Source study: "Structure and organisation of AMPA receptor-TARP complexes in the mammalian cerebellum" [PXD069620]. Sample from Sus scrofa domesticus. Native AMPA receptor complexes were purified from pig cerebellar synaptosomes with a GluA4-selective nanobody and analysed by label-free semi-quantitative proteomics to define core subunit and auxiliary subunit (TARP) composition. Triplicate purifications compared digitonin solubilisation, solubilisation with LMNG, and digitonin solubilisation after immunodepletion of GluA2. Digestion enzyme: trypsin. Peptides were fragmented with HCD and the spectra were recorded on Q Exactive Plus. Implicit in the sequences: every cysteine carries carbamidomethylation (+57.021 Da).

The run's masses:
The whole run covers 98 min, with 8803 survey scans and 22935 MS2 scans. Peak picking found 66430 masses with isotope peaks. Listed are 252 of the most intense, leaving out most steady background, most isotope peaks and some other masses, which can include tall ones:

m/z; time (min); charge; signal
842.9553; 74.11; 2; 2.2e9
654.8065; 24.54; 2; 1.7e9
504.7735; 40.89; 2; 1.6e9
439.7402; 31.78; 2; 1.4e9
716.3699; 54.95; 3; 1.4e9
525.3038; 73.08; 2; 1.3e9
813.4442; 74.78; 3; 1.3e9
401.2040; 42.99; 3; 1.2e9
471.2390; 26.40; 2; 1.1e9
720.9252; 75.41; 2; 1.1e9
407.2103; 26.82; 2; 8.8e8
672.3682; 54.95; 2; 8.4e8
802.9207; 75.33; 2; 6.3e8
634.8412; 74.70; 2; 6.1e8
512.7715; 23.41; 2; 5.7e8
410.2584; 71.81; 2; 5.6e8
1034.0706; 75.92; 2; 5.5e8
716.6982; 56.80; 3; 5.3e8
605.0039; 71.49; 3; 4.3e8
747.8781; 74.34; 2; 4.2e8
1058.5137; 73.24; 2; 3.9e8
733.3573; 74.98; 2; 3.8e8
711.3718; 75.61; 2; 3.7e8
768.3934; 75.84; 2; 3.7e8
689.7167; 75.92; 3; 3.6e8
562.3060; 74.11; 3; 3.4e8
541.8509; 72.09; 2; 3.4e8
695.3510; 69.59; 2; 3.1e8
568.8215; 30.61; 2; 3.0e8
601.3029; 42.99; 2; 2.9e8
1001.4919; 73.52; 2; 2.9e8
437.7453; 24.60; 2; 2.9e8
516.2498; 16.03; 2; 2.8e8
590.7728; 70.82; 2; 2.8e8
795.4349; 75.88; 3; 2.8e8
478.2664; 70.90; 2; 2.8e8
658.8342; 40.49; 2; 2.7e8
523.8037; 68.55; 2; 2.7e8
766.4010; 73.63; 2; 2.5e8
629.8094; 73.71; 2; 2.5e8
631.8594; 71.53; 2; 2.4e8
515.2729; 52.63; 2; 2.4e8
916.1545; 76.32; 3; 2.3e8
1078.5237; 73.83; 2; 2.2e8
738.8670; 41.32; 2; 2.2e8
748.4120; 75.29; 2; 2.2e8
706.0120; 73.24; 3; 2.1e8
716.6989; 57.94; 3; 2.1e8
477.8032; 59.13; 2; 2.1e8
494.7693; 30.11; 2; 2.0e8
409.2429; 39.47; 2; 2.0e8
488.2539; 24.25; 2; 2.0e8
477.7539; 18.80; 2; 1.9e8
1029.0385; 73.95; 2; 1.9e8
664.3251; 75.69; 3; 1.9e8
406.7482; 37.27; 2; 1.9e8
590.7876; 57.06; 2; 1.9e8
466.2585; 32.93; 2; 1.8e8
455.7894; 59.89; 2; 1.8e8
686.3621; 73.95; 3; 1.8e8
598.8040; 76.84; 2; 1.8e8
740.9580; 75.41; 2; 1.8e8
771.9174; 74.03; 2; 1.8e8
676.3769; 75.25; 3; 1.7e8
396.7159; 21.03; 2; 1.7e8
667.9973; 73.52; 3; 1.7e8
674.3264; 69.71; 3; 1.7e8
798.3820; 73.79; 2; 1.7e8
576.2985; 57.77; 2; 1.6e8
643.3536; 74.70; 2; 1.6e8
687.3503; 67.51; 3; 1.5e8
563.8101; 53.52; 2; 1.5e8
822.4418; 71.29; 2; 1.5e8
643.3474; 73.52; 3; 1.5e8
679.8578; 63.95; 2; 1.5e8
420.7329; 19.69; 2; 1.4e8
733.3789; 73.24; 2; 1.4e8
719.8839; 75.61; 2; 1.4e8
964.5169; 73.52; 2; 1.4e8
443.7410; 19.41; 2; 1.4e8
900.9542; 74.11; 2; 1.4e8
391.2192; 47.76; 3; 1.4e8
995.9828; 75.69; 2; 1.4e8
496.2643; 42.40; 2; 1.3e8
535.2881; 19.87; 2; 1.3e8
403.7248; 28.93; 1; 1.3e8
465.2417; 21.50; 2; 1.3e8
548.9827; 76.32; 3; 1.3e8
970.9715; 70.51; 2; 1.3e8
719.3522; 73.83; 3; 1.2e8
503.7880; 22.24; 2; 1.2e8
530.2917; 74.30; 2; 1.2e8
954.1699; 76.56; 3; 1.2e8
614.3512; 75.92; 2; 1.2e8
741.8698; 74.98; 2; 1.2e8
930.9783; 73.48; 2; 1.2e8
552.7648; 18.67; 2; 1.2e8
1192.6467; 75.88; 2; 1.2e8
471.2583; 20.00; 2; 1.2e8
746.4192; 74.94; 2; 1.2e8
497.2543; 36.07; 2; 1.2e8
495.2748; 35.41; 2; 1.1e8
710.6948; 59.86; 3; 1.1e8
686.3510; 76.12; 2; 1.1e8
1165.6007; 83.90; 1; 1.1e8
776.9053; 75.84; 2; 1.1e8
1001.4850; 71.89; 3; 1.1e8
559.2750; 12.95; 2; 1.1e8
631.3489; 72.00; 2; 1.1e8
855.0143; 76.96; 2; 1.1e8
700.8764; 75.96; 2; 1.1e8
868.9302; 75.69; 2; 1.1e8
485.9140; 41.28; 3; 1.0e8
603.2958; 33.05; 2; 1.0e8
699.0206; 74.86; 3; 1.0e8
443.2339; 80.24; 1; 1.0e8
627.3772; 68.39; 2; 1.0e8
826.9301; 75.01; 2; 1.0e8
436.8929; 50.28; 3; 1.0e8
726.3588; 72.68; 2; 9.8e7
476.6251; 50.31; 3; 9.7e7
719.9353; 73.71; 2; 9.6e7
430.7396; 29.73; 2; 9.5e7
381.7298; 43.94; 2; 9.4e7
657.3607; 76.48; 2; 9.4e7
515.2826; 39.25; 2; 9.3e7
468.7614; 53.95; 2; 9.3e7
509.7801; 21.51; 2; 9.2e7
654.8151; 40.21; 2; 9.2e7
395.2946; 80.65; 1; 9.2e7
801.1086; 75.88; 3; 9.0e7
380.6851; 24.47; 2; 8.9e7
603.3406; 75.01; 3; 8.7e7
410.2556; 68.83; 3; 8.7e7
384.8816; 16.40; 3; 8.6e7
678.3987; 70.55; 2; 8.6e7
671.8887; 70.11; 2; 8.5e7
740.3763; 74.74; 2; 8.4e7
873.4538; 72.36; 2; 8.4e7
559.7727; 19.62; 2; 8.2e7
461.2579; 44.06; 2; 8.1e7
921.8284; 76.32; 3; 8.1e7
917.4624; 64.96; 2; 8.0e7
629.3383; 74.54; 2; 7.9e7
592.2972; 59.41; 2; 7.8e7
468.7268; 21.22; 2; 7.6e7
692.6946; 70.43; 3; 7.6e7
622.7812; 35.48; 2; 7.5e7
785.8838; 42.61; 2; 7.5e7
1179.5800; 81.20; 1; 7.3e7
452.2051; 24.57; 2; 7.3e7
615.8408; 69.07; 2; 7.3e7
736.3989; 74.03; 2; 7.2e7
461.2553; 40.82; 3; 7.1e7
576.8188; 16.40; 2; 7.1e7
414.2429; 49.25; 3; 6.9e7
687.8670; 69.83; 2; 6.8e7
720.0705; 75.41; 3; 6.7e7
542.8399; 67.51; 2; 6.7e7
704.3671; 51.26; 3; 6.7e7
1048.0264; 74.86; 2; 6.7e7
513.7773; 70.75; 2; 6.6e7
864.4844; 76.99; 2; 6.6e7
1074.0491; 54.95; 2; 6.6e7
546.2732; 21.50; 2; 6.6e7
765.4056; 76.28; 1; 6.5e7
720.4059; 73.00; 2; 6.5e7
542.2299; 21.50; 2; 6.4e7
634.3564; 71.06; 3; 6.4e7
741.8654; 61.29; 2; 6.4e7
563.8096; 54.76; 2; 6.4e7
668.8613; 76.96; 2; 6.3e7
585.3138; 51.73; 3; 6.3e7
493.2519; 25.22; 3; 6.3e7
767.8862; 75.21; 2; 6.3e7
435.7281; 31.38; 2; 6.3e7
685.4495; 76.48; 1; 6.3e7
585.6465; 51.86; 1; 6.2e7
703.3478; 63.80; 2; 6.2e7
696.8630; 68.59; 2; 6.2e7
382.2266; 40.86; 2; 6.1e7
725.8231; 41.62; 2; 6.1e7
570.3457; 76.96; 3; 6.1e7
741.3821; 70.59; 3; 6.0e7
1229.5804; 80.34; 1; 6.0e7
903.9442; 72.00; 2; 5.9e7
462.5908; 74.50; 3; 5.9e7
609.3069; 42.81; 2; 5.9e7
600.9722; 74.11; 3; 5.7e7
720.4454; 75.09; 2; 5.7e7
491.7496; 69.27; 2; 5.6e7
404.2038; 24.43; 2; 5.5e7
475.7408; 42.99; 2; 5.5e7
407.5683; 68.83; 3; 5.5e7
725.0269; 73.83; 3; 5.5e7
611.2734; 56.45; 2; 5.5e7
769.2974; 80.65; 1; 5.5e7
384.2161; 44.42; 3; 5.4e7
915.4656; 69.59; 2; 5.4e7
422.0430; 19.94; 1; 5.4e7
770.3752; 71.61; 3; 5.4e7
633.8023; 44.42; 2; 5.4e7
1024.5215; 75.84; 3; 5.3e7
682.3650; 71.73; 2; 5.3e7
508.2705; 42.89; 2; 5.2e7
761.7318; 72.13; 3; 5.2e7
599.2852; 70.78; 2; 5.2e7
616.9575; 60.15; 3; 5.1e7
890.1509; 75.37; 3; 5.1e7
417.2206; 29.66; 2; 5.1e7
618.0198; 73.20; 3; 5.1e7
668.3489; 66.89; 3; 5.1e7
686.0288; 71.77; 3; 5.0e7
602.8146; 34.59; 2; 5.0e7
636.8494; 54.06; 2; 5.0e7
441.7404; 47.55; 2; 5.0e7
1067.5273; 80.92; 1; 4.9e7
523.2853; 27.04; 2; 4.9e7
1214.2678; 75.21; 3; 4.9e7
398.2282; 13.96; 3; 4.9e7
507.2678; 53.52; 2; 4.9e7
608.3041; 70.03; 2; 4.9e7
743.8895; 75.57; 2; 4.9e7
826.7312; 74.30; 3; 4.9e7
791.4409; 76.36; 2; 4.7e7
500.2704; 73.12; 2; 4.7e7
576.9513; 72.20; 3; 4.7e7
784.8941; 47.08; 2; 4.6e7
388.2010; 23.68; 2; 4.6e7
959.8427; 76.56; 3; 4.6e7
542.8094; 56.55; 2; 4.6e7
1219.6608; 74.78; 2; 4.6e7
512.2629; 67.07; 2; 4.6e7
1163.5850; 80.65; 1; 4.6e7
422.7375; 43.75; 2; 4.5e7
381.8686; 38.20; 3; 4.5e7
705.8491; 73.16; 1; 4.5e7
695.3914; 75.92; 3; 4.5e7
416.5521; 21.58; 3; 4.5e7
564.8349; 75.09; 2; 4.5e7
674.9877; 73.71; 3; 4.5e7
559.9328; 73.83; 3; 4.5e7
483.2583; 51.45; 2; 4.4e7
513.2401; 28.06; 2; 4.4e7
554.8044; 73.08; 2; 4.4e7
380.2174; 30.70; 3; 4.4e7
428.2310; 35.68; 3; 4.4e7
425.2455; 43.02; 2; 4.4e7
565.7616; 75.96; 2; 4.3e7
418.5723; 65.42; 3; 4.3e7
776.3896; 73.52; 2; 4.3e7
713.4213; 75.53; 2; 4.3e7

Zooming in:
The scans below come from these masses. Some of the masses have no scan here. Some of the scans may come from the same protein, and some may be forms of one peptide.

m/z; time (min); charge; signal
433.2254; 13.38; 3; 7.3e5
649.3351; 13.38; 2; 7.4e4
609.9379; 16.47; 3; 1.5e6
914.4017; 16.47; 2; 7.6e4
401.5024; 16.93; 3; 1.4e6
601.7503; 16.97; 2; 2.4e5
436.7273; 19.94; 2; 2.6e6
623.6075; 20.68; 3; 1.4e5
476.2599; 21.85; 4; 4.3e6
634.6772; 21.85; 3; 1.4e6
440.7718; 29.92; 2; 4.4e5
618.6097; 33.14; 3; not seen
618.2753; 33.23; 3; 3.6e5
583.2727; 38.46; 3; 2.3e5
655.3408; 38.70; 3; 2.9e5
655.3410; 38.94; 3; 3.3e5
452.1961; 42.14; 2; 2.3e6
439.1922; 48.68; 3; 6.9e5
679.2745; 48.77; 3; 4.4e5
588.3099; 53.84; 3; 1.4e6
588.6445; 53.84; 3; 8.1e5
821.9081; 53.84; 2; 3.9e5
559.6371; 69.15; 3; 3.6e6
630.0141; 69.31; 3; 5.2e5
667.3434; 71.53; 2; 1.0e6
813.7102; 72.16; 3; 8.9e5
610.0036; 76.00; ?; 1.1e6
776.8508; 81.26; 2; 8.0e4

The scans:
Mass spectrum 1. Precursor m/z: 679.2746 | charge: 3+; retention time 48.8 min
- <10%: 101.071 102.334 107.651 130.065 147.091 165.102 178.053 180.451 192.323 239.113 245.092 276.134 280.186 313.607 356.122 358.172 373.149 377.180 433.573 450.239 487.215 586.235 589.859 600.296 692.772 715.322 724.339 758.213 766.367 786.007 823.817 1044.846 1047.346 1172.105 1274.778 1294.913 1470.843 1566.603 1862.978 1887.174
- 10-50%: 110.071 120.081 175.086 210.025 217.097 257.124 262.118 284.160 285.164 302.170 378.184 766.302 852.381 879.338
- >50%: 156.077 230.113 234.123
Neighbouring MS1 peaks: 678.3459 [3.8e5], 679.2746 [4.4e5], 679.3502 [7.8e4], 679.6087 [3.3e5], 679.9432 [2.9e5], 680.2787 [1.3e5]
What each peak is:
| m/z | ion |
|---|---|
| 156.08 | y1 |
| 234.12 | a2 |
| 120.08 | F immonium |
| 110.07 | H immonium |
| 879.34 | y14-NH3++ |
| 257.12 | y2 |
| 852.38 | y7 |
| 262.12 | b2 |
| 766.30 | y12++ |
| 692.77 | y11++ |
| 101.07 | Q immonium |
| 600.30 | y5 |
| 823.82 | y13++ |
| 715.32 | y6 |
| 487.22 | y4 |
| 276.13 | FQ internal |
| 245.09 | b2-NH3 |
| 358.17 | y3 |
| 373.15 | b3-NH3 |
| 239.11 | y2-H2O |
Assignment: NFQDFDCQEHDIETTH (firm)
Source protein: Protein NDRG3 isoform X1 (A0A480HKD6)

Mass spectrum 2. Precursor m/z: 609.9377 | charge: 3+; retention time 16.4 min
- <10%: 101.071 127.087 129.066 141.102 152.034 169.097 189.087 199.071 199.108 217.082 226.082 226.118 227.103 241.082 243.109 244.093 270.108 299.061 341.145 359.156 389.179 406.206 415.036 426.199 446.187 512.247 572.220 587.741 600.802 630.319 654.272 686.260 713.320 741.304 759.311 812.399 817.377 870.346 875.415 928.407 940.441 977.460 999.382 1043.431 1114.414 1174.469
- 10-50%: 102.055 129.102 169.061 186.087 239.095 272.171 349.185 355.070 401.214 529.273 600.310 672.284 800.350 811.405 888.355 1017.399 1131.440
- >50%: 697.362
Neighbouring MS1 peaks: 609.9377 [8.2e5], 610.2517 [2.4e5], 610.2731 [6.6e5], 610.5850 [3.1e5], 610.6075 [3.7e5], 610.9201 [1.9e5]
What each peak is:
| m/z | ion |
|---|---|
| 697.36 | y6 |
| 272.17 | y2 |
| 349.19 | y6++ |
| 529.27 | y4 |
| 600.31 | y5 |
| 102.06 | E immonium |
| 811.41 | y7 |
| 1131.44 | b10 |
| 672.28 | b6 |
| 1017.40 | b9 |
| 888.36 | b8 |
| 401.21 | y3 |
| 446.19 | b4 |
| 217.08 | ES internal |
| 226.08 | EN-H2O internal |
| 359.16 | b3 |
| 999.38 | b9-H2O |
| 686.26 | PESEEN internal |
| 227.10 | b2-NH3 |
| 741.30 | b7-H2O |
| 244.09 | EN internal |
| 426.20 | PAQE internal |
| 940.44 | y8 |
| 759.31 | b7 |
| 169.10 | PA internal |
| 226.12 | b2-H2O |
| 199.07 | ES-H2O internal |
| 189.09 | ES-CO internal |
| 654.27 | b6-H2O |
| 141.10 | PA-CO internal |
| 870.35 | b8-H2O |
| 572.22 | PESEE internal |
| 101.07 | Q immonium |
| 341.15 | b3-H2O |
| 512.25 | y4-NH3 |
| 1114.41 | b10-NH3 |
| 406.21 | y7++ |
Assignment: DKDSPESEENPAQEPR (firm)
Source protein: Hepatic and glial cell adhesion molecule (HEPACAM, A0A8D1H1L9)
Probable second peptide in the scan: GQGPDEAMDGASGENEHK [z=3] - b2 186.09, b3 243.11, y6 713.32, y7 800.35, y9 928.41, y10 1043.43

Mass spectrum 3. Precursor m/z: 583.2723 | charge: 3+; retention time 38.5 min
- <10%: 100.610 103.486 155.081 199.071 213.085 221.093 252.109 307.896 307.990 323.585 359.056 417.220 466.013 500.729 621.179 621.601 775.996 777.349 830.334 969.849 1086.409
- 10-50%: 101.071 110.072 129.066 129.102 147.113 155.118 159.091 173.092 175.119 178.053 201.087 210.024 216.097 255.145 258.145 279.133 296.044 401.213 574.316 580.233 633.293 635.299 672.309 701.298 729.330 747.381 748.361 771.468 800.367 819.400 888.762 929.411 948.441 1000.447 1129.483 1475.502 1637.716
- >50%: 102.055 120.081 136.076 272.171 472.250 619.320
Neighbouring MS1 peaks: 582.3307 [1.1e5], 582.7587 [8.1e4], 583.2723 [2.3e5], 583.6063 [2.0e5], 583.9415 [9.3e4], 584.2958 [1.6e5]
What each peak is:
| m/z | ion |
|---|---|
| 272.17 | y2 |
| 619.32 | y5 |
| 472.25 | y4 |
| 102.06 | E immonium |
| 136.08 | Y immonium |
| 120.08 | F immonium |
| 748.36 | y6 |
| 929.41 | b9 |
| 819.40 | y7 |
| 800.37 | b8 |
| 255.15 | y2-NH3 |
| 201.09 | AE internal |
| 175.12 | y1 |
| 110.07 | H immonium |
| 729.33 | b7 |
| 1129.48 | b11 |
| 672.31 | b6 |
| 401.21 | y3 |
| 1000.45 | b10 |
| 948.44 | y8 |
| 101.07 | Q immonium |
| 173.09 | AE-CO internal |
| 129.07 | GA internal |
| 221.09 | GY internal |
| 500.73 | b10++ |
Assignment: VSHQGYGAEAEFAEPR (firm)
Source protein: LDL receptor related protein associated protein 1 (A0A8D0T9E3)

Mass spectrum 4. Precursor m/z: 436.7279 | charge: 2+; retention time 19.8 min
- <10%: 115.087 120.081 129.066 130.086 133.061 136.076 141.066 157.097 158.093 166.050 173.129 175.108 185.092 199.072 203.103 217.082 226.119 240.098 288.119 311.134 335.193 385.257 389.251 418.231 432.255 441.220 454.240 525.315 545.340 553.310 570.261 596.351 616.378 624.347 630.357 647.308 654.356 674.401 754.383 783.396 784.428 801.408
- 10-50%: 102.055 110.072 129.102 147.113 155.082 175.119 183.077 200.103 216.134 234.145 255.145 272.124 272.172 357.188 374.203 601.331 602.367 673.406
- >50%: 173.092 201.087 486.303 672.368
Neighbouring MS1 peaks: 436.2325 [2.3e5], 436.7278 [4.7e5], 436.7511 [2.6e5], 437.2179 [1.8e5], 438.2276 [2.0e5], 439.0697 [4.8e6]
What each peak is:
| m/z | ion |
|---|---|
| 672.37 | y6 |
| 173.09 | a2 |
| 201.09 | b2 |
| 486.30 | y4 |
| 601.33 | y5 |
| 102.06 | E immonium |
| 272.17 | y2 |
| 175.12 | y1 |
| 255.15 | y2-NH3 |
| 183.08 | b2-H2O |
| 272.12 | b3 |
| 385.26 | y3 |
| 783.40 | y7-H2O |
| 217.08 | DT internal |
| 199.07 | DT-H2O internal |
| 801.41 | y7 |
| 288.12 | ADT internal |
| 654.36 | y6-H2O |
| 158.09 | y1-NH3 |
Assignment: AEADTLPR (firm)
Source protein: Hepatic and glial cell adhesion molecule (HEPACAM, A0A8D1H1L9) (or a close relative)

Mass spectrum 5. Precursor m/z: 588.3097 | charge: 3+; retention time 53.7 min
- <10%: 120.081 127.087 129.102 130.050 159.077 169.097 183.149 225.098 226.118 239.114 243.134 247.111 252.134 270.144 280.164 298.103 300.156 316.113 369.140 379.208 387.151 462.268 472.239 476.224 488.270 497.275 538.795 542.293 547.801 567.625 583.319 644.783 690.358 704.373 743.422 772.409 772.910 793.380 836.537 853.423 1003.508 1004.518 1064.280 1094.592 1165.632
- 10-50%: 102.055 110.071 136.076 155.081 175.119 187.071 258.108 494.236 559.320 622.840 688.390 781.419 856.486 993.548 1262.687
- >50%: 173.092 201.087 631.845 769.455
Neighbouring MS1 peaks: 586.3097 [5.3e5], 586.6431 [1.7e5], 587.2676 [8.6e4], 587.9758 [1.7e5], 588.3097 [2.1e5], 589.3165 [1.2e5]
What each peak is:
| m/z | ion |
|---|---|
| 173.09 | a2 |
| 631.85 | y12++ |
| 769.46 | y7 |
| 201.09 | b2 |
| 559.32 | y5 |
| 856.49 | y8 |
| 781.42 | y15++ |
| 102.06 | E immonium |
| 622.84 | y12-H2O++ |
| 187.07 | EG internal |
| 175.12 | y1 |
| 688.39 | y13++ |
| 993.55 | y9 |
| 1262.69 | y12 |
| 258.11 | b3 |
| 110.07 | H immonium |
| 494.24 | PATHS internal |
| 280.16 | y5++ |
| 387.15 | b4 |
| 225.10 | HS internal |
| 300.16 | GEL internal |
| 538.80 | y10-H2O++ |
| 772.91 | y15-NH3++ |
| 1094.59 | y10 |
| 239.11 | TH internal |
| 316.11 | EGE internal |
| 1165.63 | y11 |
| 270.14 | PAT internal |
| 298.10 | EGE-H2O internal |
| 583.32 | y11++ |
| 542.29 | y5-NH3 |
| 243.13 | EL internal |
| 169.10 | PA internal |
| 252.13 | PAT-H2O internal |
| 772.41 | y15-H2O++ |
| 497.28 | y9++ |
| 462.27 | y4 |
| 547.80 | y10++ |
| 369.14 | b4-H2O |
| 159.08 | EG-CO internal |
| 488.27 | y9-H2O++ |
Assignment: AEGELPATHSPIPSSLR isolated at M+1 (firm)
Source protein: Hepatic and glial cell adhesion molecule (HEPACAM, A0A8D1H1L9)

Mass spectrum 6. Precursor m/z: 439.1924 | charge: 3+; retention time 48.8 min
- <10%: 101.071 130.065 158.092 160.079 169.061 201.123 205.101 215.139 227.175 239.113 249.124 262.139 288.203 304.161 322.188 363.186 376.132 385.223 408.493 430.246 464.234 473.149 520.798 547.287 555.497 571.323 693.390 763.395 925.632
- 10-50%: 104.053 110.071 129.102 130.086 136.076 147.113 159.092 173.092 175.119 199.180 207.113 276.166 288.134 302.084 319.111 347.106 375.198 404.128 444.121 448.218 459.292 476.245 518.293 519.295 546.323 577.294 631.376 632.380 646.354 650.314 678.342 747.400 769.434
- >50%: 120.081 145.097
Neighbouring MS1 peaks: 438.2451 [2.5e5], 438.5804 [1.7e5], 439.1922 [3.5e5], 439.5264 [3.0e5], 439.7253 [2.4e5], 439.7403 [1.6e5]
What each peak is: no assignments
Assignment: no confident match

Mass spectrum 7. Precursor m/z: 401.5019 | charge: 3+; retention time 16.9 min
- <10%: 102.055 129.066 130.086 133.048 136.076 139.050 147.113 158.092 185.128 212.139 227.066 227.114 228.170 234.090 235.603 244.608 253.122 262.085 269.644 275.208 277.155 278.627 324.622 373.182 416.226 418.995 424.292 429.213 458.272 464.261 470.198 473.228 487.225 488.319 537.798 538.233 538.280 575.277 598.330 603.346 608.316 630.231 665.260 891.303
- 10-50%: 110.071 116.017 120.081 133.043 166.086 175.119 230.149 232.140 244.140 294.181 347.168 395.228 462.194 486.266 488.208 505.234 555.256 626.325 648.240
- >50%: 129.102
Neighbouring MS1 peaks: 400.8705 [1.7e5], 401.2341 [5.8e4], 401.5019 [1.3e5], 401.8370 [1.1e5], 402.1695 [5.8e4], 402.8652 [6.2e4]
What each peak is:
| m/z | ion |
|---|---|
| 488.21 | b4 |
| 120.08 | F immonium |
| 133.04 | C(cam) immonium |
| 555.26 | y4 |
| 166.09 | y1 |
| 294.18 | y2 |
| 395.23 | y3 |
| 244.14 | b2 |
| 648.24 | b5 |
| 227.11 | b2-NH3 |
| 373.18 | b3 |
| 244.61 | b4++ |
| 470.20 | b4-H2O |
| 102.06 | E immonium |
| 891.30 | b7-H2O |
| 538.23 | y4-NH3 |
| 277.16 | y2-NH3 |
| 630.23 | b5-H2O |
| 324.62 | b5++ |
| 235.60 | b4-H2O++ |
Assignment: SREDCCTKF (firm)
Source protein: Glycoprotein M6B (GPM6B, A0A8D1UT30)

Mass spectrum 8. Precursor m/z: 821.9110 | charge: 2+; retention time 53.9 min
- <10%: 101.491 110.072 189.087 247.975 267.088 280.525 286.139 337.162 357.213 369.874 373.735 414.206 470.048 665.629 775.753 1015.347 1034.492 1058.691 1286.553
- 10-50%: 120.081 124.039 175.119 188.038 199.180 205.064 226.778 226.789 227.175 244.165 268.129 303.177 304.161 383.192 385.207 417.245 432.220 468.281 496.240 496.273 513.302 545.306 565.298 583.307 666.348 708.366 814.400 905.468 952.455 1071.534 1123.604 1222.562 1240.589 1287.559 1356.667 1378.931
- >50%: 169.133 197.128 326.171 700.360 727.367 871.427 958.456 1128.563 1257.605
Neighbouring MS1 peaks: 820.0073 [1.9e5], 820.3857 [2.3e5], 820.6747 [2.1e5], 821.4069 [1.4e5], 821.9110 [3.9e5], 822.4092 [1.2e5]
What each peak is:
| m/z | ion |
|---|---|
| 1128.56 | y11 |
| 958.46 | y9 |
| 169.13 | PV-CO internal |
| 727.37 | y14++ |
| 1257.61 | y12 |
| 871.43 | y8 |
| 197.13 | PV internal |
| 326.17 | PVE internal |
| 700.36 | y6 |
| 417.25 | y3 |
| 175.12 | y1 |
| 268.13 | b3-H2O |
| 383.19 | PVEG internal |
| 1071.53 | y10 |
| 814.40 | y7 |
| 496.27 | PVEGL internal |
| 304.16 | y2 |
| 1356.67 | y13 |
| 666.35 | b7-H2O |
| 496.24 | b5-H2O |
| 385.21 | b4 |
| 583.31 | PVEGLS internal |
| 1240.59 | y12-NH3 |
| 286.14 | b3 |
| 189.09 | b2 |
| 357.21 | a4 |
Assignment: TSPVEGLSGNPADIER isolated at M+1 (firm)
Source protein: Plasma membrane calcium-transporting ATPase 1 (ATP2B1, P23220)

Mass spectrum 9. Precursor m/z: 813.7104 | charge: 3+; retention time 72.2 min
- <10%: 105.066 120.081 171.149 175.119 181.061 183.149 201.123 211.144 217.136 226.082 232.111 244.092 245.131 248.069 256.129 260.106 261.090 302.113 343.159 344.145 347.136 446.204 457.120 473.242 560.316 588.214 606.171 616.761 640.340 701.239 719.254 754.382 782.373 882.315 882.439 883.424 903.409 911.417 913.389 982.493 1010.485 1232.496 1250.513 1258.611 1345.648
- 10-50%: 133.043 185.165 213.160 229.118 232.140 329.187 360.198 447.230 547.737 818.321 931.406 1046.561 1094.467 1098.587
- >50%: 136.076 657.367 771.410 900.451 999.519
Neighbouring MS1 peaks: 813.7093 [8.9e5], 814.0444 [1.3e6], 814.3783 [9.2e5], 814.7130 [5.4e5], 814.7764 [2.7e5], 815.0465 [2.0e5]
What each peak is:
| m/z | ion |
|---|---|
| 657.37 | y6 |
| 136.08 | Y immonium |
| 771.41 | y7 |
| 900.45 | y8 |
| 999.52 | y9 |
| 185.17 | a2 |
| 447.23 | y4 |
| 931.41 | b8 |
| 213.16 | b2 |
| 329.19 | y6++ |
| 133.04 | C(cam) immonium |
| 1094.47 | b9 |
| 232.14 | y2 |
| 1098.59 | y10 |
| 229.12 | DL internal |
| 818.32 | b7 |
| 360.20 | y3 |
| 347.14 | SCV internal |
| 183.15 | PI-CO internal |
| 560.32 | y5 |
| 883.42 | y8-NH3 |
| 1345.65 | y12 |
| 1258.61 | y11 |
| 260.11 | CV internal |
| 248.07 | SC internal |
| 754.38 | y7-NH3 |
| 201.12 | IS internal |
| 232.11 | CV-CO internal |
| 226.08 | EN-H2O internal |
| 175.12 | y1 |
| 982.49 | y9-NH3 |
| 882.44 | y8-H2O |
| 473.24 | b4 |
| 244.09 | EN internal |
| 903.41 | a8 |
| 211.14 | PI internal |
| 913.39 | b8-H2O |
| 261.09 | ME internal |
| 245.13 | LM internal |
| 343.16 | VEN internal |
| 640.34 | y6-NH3 |
| 344.15 | DDL internal |
| 217.14 | LM-CO internal |
| 446.20 | SCVV internal |
Assignment: VLMEDDDLYSCVVENPISQGR (firm)
Source protein: Hepatic and glial cell adhesion molecule (HEPACAM, A0A8D1H1L9)

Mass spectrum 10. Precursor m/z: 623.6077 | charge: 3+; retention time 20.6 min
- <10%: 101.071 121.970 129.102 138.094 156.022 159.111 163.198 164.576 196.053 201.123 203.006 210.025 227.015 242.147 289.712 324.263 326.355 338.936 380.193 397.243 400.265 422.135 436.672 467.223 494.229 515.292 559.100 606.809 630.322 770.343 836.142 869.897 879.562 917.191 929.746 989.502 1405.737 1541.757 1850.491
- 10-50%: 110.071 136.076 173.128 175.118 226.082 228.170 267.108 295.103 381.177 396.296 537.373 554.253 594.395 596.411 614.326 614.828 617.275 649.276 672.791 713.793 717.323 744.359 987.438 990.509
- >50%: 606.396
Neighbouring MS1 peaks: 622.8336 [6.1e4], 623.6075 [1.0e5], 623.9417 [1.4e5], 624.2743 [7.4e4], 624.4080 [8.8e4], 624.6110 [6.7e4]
What each peak is:
| m/z | ion |
|---|---|
| 744.36 | y6 |
| 987.44 | y8 |
| 649.28 | y10++ |
| 617.28 | y10-CH4SO++ |
| 136.08 | Y immonium |
| 713.79 | y11++ |
| 554.25 | b5-H2O |
| 226.08 | b2-NH3 |
| 717.32 | b6-H2O |
| 400.27 | y3 |
| 515.29 | y4 |
| 770.34 | y12++ |
| 101.07 | a1 |
| 129.10 | y1-H2O |
| 494.23 | y8++ |
| 630.32 | y5 |
Assignment: QNSLEYM(+15.99)DQNDDRPK (firm)
Source protein: Hepatic and glial cell adhesion molecule (HEPACAM, A0A8D1H1L9)

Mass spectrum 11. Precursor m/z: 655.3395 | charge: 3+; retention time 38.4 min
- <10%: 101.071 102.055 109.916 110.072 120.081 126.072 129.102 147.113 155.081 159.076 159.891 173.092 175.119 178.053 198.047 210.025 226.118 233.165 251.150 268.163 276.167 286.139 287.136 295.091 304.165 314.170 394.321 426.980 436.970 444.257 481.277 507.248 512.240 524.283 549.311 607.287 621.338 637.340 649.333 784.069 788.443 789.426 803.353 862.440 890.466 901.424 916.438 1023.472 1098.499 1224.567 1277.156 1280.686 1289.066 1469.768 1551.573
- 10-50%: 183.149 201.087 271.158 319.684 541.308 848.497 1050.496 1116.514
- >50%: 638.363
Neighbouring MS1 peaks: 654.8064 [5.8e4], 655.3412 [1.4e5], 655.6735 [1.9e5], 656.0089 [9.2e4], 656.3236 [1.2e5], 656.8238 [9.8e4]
What each peak is:
| m/z | ion |
|---|---|
| 638.36 | y6 |
| 319.68 | y6++ |
| 541.31 | y5 |
| 201.09 | b2 |
| 1116.51 | b12 |
| 848.50 | y8 |
| 271.16 | y5++ |
| 175.12 | y1 |
| 444.26 | y4 |
| 173.09 | a2 |
| 155.08 | GP internal |
| 607.29 | b13++ |
| 159.08 | AS internal |
| 621.34 | y6-NH3 |
| 649.33 | precursor-H2O+++ |
| 1098.50 | b12-H2O |
| 268.16 | GPL internal |
| 226.12 | AGP internal |
| 901.42 | b9 |
| 314.17 | b3 |
| 524.28 | y5-NH3 |
| 286.14 | LGD internal |
| 102.06 | E immonium |
Assignment: AELGDKEASSAGPLPPPTAR (good)
Source protein: Hepatic and glial cell adhesion molecule (HEPACAM, A0A8D1H1L9)

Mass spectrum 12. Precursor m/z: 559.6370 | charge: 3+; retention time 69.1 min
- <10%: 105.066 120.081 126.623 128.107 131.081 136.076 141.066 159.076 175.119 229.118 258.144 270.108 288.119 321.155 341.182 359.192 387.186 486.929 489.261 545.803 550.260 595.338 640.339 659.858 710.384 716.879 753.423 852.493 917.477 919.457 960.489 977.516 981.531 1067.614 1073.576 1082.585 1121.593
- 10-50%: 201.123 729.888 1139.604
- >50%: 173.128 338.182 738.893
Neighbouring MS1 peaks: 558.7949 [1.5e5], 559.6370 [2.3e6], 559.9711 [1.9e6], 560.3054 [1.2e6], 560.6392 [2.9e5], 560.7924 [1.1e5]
What each peak is:
| m/z | ion |
|---|---|
| 173.13 | a2 |
| 338.18 | y2 |
| 738.89 | y13++ |
| 201.12 | b2 |
| 729.89 | y13-H2O++ |
| 659.86 | y11++ |
| 595.34 | y10++ |
| 960.49 | y8-NH3 |
| 545.80 | y9++ |
| 270.11 | GTE-H2O internal |
| 710.38 | y12++ |
| 288.12 | GTE internal |
| 175.12 | y1 |
| 489.26 | y8++ |
| 387.19 | GTEV internal |
| 1073.58 | y9-NH3 |
| 321.16 | y2-NH3 |
| 258.14 | b3 |
| 550.26 | y4 |
| 159.08 | GT internal |
| 141.07 | GT-H2O internal |
| 229.12 | EV internal |
| 136.08 | Y immonium |
| 977.52 | y8 |
| 341.18 | b4-H2O |
| 131.08 | GT-CO internal |
| 359.19 | b4 |
Assignment: SIGTEVIGTLRPDYR (firm)
Source protein: Hepatic and glial cell adhesion molecule (HEPACAM, A0A8D1H1L9)

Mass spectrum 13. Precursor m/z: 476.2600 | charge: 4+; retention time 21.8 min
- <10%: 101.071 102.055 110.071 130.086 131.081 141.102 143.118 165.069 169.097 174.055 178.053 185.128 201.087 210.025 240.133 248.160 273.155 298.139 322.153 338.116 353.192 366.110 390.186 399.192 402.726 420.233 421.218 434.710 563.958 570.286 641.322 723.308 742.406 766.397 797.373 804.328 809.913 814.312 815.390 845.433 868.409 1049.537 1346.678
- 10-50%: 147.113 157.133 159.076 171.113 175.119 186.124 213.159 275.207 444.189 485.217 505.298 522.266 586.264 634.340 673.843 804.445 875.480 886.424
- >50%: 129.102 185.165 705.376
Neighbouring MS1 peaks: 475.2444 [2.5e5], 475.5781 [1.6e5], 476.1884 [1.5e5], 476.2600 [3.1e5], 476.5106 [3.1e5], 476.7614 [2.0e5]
What each peak is:
| m/z | ion |
|---|---|
| 185.17 | a2 |
| 705.38 | y6 |
| 129.10 | y1-H2O |
| 213.16 | b2 |
| 804.45 | y7 |
| 634.34 | y5 |
| 275.21 | y2 |
| 505.30 | y4 |
| 186.12 | GK internal |
| 673.84 | y13++ |
| 157.13 | LA-CO internal |
| 147.11 | y1 |
| 159.08 | AS internal |
| 875.48 | y8 |
| 171.11 | AV internal |
| 143.12 | AV-CO internal |
| 563.96 | y17+++ |
| 102.06 | E immonium |
| 1346.68 | y13 |
| 353.19 | y6++ |
| 298.14 | PAE internal |
| 1049.54 | y10 |
| 130.09 | y1-NH3 |
| 201.09 | AE internal |
| 185.13 | LA internal |
| 809.91 | y16++ |
| 169.10 | PA internal |
| 766.40 | y15++ |
| 131.08 | AS-CO internal |
| 402.73 | y7++ |
| 273.16 | SGK internal |
| 845.43 | y17++ |
| 141.10 | PA-CO internal |
Assignment: VLASGKPAESSAVAETEKK (firm)
Source protein: NADH dehydrogenase [ubiquinone] 1 alpha subcomplex subunit 7 (NDUFA7, A0A8W4F7N8)

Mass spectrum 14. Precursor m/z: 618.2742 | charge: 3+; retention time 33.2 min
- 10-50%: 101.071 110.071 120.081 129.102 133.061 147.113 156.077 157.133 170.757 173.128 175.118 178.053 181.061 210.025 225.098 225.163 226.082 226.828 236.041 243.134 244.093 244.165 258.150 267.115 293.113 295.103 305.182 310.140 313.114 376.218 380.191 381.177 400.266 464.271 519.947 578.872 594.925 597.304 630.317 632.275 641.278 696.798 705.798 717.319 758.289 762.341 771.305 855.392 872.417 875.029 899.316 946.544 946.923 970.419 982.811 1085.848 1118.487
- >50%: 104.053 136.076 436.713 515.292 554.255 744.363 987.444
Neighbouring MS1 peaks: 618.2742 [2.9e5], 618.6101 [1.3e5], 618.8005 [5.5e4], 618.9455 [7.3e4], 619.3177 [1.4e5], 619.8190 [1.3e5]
Against scan 10, this peptide measures about 16.00 Da lighter. The peaks in common include scan 10's y3, y4, y5, y6 and y8. Moved by the same mass, divided by the ion's charge: scan 10's y10++ to 641.28, y11++ to 705.80, y12++ to 762.34.
What each peak is:
| m/z | ion |
|---|---|
| 136.08 | Y immonium |
| 744.36 | y6 |
| 104.05 | M immonium |
| 987.44 | y8 |
| 436.71 | y7++ |
| 554.26 | b5-H2O |
| 515.29 | y4 |
| 872.42 | y7 |
| 641.28 | y10++ |
| 630.32 | y5 |
| 717.32 | b6-H2O |
| 226.08 | b2-NH3 |
| 705.80 | y11++ |
| 101.07 | a1 |
| 244.17 | y2 |
| 313.11 | b3-NH3 |
| 1118.49 | y9 |
| 147.11 | y1 |
| 696.80 | y11-H2O++ |
| 129.10 | y1-H2O |
| 400.27 | y3 |
| 243.13 | LE internal |
| 970.42 | y8-NH3 |
| 855.39 | y7-NH3 |
| 258.15 | y4++ |
| 762.34 | y12++ |
| 293.11 | EY internal |
| 225.10 | b2-H2O |
| 632.28 | y10-H2O++ |
| 244.09 | DQ internal |
Assignment: QNSLEYMDQNDDRPK (firm)
Source protein: Hepatic and glial cell adhesion molecule (HEPACAM, A0A8D1H1L9)

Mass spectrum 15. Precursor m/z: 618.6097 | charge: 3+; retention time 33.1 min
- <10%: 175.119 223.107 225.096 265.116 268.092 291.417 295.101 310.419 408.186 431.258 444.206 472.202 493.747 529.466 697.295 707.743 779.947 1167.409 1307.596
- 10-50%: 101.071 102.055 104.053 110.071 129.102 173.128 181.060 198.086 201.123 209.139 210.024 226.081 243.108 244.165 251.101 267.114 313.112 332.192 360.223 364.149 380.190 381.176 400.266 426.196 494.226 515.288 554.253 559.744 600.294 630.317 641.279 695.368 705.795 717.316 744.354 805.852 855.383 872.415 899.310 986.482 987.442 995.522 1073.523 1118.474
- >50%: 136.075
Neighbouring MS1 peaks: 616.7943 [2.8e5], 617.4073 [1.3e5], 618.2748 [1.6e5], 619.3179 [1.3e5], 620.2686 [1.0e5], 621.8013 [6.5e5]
What each peak is:
| m/z | ion |
|---|---|
| 136.08 | Y immonium |
| 987.44 | y8 |
| 104.05 | M immonium |
| 129.10 | y1-H2O |
| 744.35 | y6 |
| 173.13 | SL-CO internal |
| 313.11 | b3-NH3 |
| 102.06 | E immonium |
| 554.25 | b5-H2O |
| 559.74 | y9++ |
| 717.32 | b6-H2O |
| 515.29 | y4 |
| 226.08 | b2-NH3 |
| 705.80 | y11++ |
| 641.28 | y10++ |
| 400.27 | y3 |
| 630.32 | y5 |
| 101.07 | a1 |
| 201.12 | SL internal |
| 872.42 | y7 |
| 494.23 | y8++ |
| 1118.47 | y9 |
| 805.85 | y13++ |
| 244.17 | y2 |
| 426.20 | b4-NH3 |
| 855.38 | y7-NH3 |
| 243.11 | b2 |
| 444.21 | NSLE internal |
| 697.30 | y11-NH3++ |
| 225.10 | b2-H2O |
Assignment: QNSLEYMDQNDDRPK isolated at M+1 (firm)
Source protein: Hepatic and glial cell adhesion molecule (HEPACAM, A0A8D1H1L9)

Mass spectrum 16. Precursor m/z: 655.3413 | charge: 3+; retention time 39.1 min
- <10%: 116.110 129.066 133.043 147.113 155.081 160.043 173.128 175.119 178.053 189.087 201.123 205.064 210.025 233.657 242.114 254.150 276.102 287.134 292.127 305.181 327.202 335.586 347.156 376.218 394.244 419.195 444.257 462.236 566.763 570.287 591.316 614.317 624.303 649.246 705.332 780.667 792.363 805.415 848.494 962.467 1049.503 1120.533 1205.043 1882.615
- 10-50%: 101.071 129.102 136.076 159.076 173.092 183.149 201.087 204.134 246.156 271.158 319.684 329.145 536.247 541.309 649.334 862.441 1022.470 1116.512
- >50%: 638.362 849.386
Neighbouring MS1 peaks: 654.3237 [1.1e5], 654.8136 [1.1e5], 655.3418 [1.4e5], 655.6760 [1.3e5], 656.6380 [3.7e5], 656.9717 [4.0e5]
Same precursor as scan 11. Recurring here: that scan's b12, y1, y4, y5, y5++, y6, y6++ and y8.
What each peak is:
| m/z | ion |
|---|---|
| 638.36 | y6 |
| 319.68 | y6++ |
| 1116.51 | b12 |
| 201.09 | b2 |
| 246.16 | y2 |
| 541.31 | y5 |
| 649.33 | precursor-H2O+++ |
| 173.09 | a2 |
| 271.16 | y5++ |
| 444.26 | y4 |
| 175.12 | y1 |
| 848.49 | y8 |
| 614.32 | b6 |
Assignment: AELGDKEASSAGPLPPPTAR (good)
Source protein: Hepatic and glial cell adhesion molecule (HEPACAM, A0A8D1H1L9)

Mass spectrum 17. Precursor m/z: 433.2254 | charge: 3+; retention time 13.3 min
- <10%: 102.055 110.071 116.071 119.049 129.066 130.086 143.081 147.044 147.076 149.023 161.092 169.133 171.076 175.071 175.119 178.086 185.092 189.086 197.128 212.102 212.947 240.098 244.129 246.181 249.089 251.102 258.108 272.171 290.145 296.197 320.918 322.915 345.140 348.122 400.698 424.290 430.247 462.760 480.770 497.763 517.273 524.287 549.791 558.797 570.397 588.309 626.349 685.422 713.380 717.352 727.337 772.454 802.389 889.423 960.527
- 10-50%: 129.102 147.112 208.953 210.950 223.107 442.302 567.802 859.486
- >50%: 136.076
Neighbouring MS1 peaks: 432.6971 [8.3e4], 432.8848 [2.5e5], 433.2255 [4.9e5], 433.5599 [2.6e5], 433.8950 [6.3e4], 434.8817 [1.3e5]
What each peak is:
| m/z | ion |
|---|---|
| 136.08 | Y immonium |
| 223.11 | a2 |
| 147.11 | y1 |
| 859.49 | y8 |
| 129.10 | y1-H2O |
| 567.80 | y11++ |
| 442.30 | y4 |
| 480.77 | y9++ |
| 130.09 | y1-NH3 |
| 524.29 | y10++ |
| 772.45 | y7 |
| 246.18 | y2 |
| 430.25 | y8++ |
| 161.09 | ST-CO internal |
| 570.40 | y5 |
| 251.10 | b2 |
| 147.08 | SS-CO internal |
| 189.09 | ST internal |
| 175.07 | SS internal |
| 171.08 | ST-H2O internal |
| 960.53 | y9 |
| 197.13 | PV internal |
| 296.20 | PVV internal |
| 424.29 | y4-H2O |
| 685.42 | y6 |
| 558.80 | y11-H2O++ |
| 244.13 | DK internal |
| 169.13 | PV-CO internal |
Assignment: YSSTSSDKPVVK (firm)
Source protein: Hepatic and glial cell adhesion molecule (HEPACAM, A0A8D1H1L9)

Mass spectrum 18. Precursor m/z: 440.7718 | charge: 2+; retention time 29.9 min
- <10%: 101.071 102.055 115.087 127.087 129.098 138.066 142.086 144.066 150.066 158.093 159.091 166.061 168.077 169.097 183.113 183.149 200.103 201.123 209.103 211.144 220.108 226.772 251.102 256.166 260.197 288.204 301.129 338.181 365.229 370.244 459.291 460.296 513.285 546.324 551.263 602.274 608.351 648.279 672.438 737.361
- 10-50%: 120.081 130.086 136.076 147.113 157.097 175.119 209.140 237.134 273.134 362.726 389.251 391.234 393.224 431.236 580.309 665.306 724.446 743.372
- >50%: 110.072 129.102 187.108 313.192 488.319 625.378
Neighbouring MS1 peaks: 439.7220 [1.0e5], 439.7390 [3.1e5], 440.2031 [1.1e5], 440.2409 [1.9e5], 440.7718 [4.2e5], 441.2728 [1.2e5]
What each peak is:
| m/z | ion |
|---|---|
| 110.07 | H immonium |
| 313.19 | y5++ |
| 488.32 | y4 |
| 625.38 | y5 |
| 129.10 | a2 |
| 175.12 | y1 |
| 724.45 | y6 |
| 389.25 | y3 |
| 362.73 | y6++ |
| 237.13 | VH internal |
| 157.10 | b2 |
| 209.14 | VH-CO internal |
| 393.22 | b4 |
| 158.09 | y1-NH3 |
| 365.23 | a4 |
| 288.20 | y2 |
| 201.12 | VT internal |
| 338.18 | HVT internal |
| 183.11 | VT-H2O internal |
| 256.17 | b3 |
| 608.35 | y5-NH3 |
Assignment: GVVHVTIR (firm)
Source protein: Protein NDRG3 isoform X1 (A0A480HKD6)

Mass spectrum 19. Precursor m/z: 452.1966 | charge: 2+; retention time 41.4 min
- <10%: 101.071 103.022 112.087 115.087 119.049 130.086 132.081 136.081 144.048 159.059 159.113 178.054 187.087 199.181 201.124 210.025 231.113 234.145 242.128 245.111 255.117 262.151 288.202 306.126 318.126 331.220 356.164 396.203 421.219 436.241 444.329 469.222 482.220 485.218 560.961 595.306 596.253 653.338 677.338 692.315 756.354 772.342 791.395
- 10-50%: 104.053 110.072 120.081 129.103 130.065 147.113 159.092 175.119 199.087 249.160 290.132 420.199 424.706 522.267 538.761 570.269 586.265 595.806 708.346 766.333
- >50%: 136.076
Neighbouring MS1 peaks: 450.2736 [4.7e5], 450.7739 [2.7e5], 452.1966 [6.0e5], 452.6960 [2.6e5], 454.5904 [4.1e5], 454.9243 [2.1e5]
What each peak is: no assignments
Assignment: unidentified

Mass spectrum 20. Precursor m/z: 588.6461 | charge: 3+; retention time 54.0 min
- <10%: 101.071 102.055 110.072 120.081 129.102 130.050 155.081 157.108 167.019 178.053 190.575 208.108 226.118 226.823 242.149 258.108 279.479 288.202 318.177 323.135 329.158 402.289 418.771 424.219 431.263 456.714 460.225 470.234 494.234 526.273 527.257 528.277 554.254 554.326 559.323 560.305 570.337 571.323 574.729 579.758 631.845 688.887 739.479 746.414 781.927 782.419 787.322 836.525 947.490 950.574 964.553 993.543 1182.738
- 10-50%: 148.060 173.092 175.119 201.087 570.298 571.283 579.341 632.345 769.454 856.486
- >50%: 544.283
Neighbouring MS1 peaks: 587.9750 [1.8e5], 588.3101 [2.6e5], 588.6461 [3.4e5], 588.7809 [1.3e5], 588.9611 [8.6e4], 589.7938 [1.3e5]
What each peak is:
| m/z | ion |
|---|---|
| 173.09 | a2 |
| 175.12 | y1 |
| 632.35 | y12++ iso1 |
| 201.09 | b2 |
| 769.45 | y7 |
| 856.49 | y8 |
| 110.07 | H immonium |
| 559.32 | y5 |
| 494.23 | PATHS internal |
| 288.20 | y2 |
| 631.85 | y12++ |
| 258.11 | b3 |
| 157.11 | y1-H2O |
| 993.54 | y9 |
| 102.06 | E immonium |
Assignment: AEGELPATHSPIPSSLR isolated at M+2 (firm)
Source protein: Hepatic and glial cell adhesion molecule (HEPACAM, A0A8D1H1L9)

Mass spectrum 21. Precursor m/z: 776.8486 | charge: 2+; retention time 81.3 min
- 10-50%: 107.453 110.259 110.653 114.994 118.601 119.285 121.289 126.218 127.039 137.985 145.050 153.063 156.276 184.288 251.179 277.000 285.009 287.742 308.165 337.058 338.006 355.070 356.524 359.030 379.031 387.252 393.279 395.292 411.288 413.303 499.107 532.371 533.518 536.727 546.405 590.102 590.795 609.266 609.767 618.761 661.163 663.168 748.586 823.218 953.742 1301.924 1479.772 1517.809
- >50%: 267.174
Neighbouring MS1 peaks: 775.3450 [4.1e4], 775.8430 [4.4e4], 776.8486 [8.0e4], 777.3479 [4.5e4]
What each peak is: no assignments
Assignment: no peptide assigned

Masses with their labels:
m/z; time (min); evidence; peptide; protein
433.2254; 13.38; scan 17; YSSTSSDKPVVK; HEPACAM
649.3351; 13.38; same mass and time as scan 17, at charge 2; YSSTSSDKPVVK; HEPACAM
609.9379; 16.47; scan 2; DKDSPESEENPAQEPR; HEPACAM
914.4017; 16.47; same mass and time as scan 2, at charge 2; DKDSPESEENPAQEPR; HEPACAM
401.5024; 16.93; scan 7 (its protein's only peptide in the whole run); SREDCCTKF; GPM6B (rests on one peptide)
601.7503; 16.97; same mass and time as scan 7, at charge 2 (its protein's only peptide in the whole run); SREDCCTKF; GPM6B (rests on one peptide)
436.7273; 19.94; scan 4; AEADTLPR; HEPACAM (or a close relative)
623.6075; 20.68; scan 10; QNSLEYM(+15.99)DQNDDRPK; HEPACAM
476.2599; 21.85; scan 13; VLASGKPAESSAVAETEKK; NDUFA7
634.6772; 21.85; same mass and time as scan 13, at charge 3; VLASGKPAESSAVAETEKK; NDUFA7
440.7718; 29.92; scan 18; GVVHVTIR; Protein NDRG3 isoform X1 (A0A480HKD6)
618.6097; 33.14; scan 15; QNSLEYMDQNDDRPK isolated at M+1; HEPACAM
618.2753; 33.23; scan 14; QNSLEYMDQNDDRPK; HEPACAM
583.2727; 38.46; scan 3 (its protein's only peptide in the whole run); VSHQGYGAEAEFAEPR; LDL receptor related protein associated protein 1 (A0A8D0T9E3) (rests on one peptide)
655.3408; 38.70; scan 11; AELGDKEASSAGPLPPPTAR; HEPACAM
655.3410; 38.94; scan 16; AELGDKEASSAGPLPPPTAR; HEPACAM
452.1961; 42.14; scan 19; unassigned; -
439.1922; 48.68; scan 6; unassigned; -
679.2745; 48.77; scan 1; NFQDFDCQEHDIETTH; Protein NDRG3 isoform X1 (A0A480HKD6)
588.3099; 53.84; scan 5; AEGELPATHSPIPSSLR isolated at M+1; HEPACAM
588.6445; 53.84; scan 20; AEGELPATHSPIPSSLR isolated at M+2; HEPACAM
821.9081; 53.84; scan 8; TSPVEGLSGNPADIER isolated at M+1; ATP2B1
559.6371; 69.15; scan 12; SIGTEVIGTLRPDYR; HEPACAM
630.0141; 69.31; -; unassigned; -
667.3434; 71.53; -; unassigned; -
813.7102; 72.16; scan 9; VLMEDDDLYSCVVENPISQGR; HEPACAM
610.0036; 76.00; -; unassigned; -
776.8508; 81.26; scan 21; unassigned; -

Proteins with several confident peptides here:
- Scans 1 and 18: 2 peptides of Protein NDRG3 isoform X1 (A0A480HKD6). These scans cover residues 24-47 of its 375 residues.
- Scans 2, 4, 5, 9, 10, 11, 12, 14, 15, 16, 17 and 20: 8 peptides of Hepatic and glial cell adhesion molecule (HEPACAM, A0A8D1H1L9). These scans cover residues 57-68, 82-96, 207-227, 278-309, 317-336, 345-352 and 369-384 of its 470 residues. 1 of the peptides could also come from a close relative.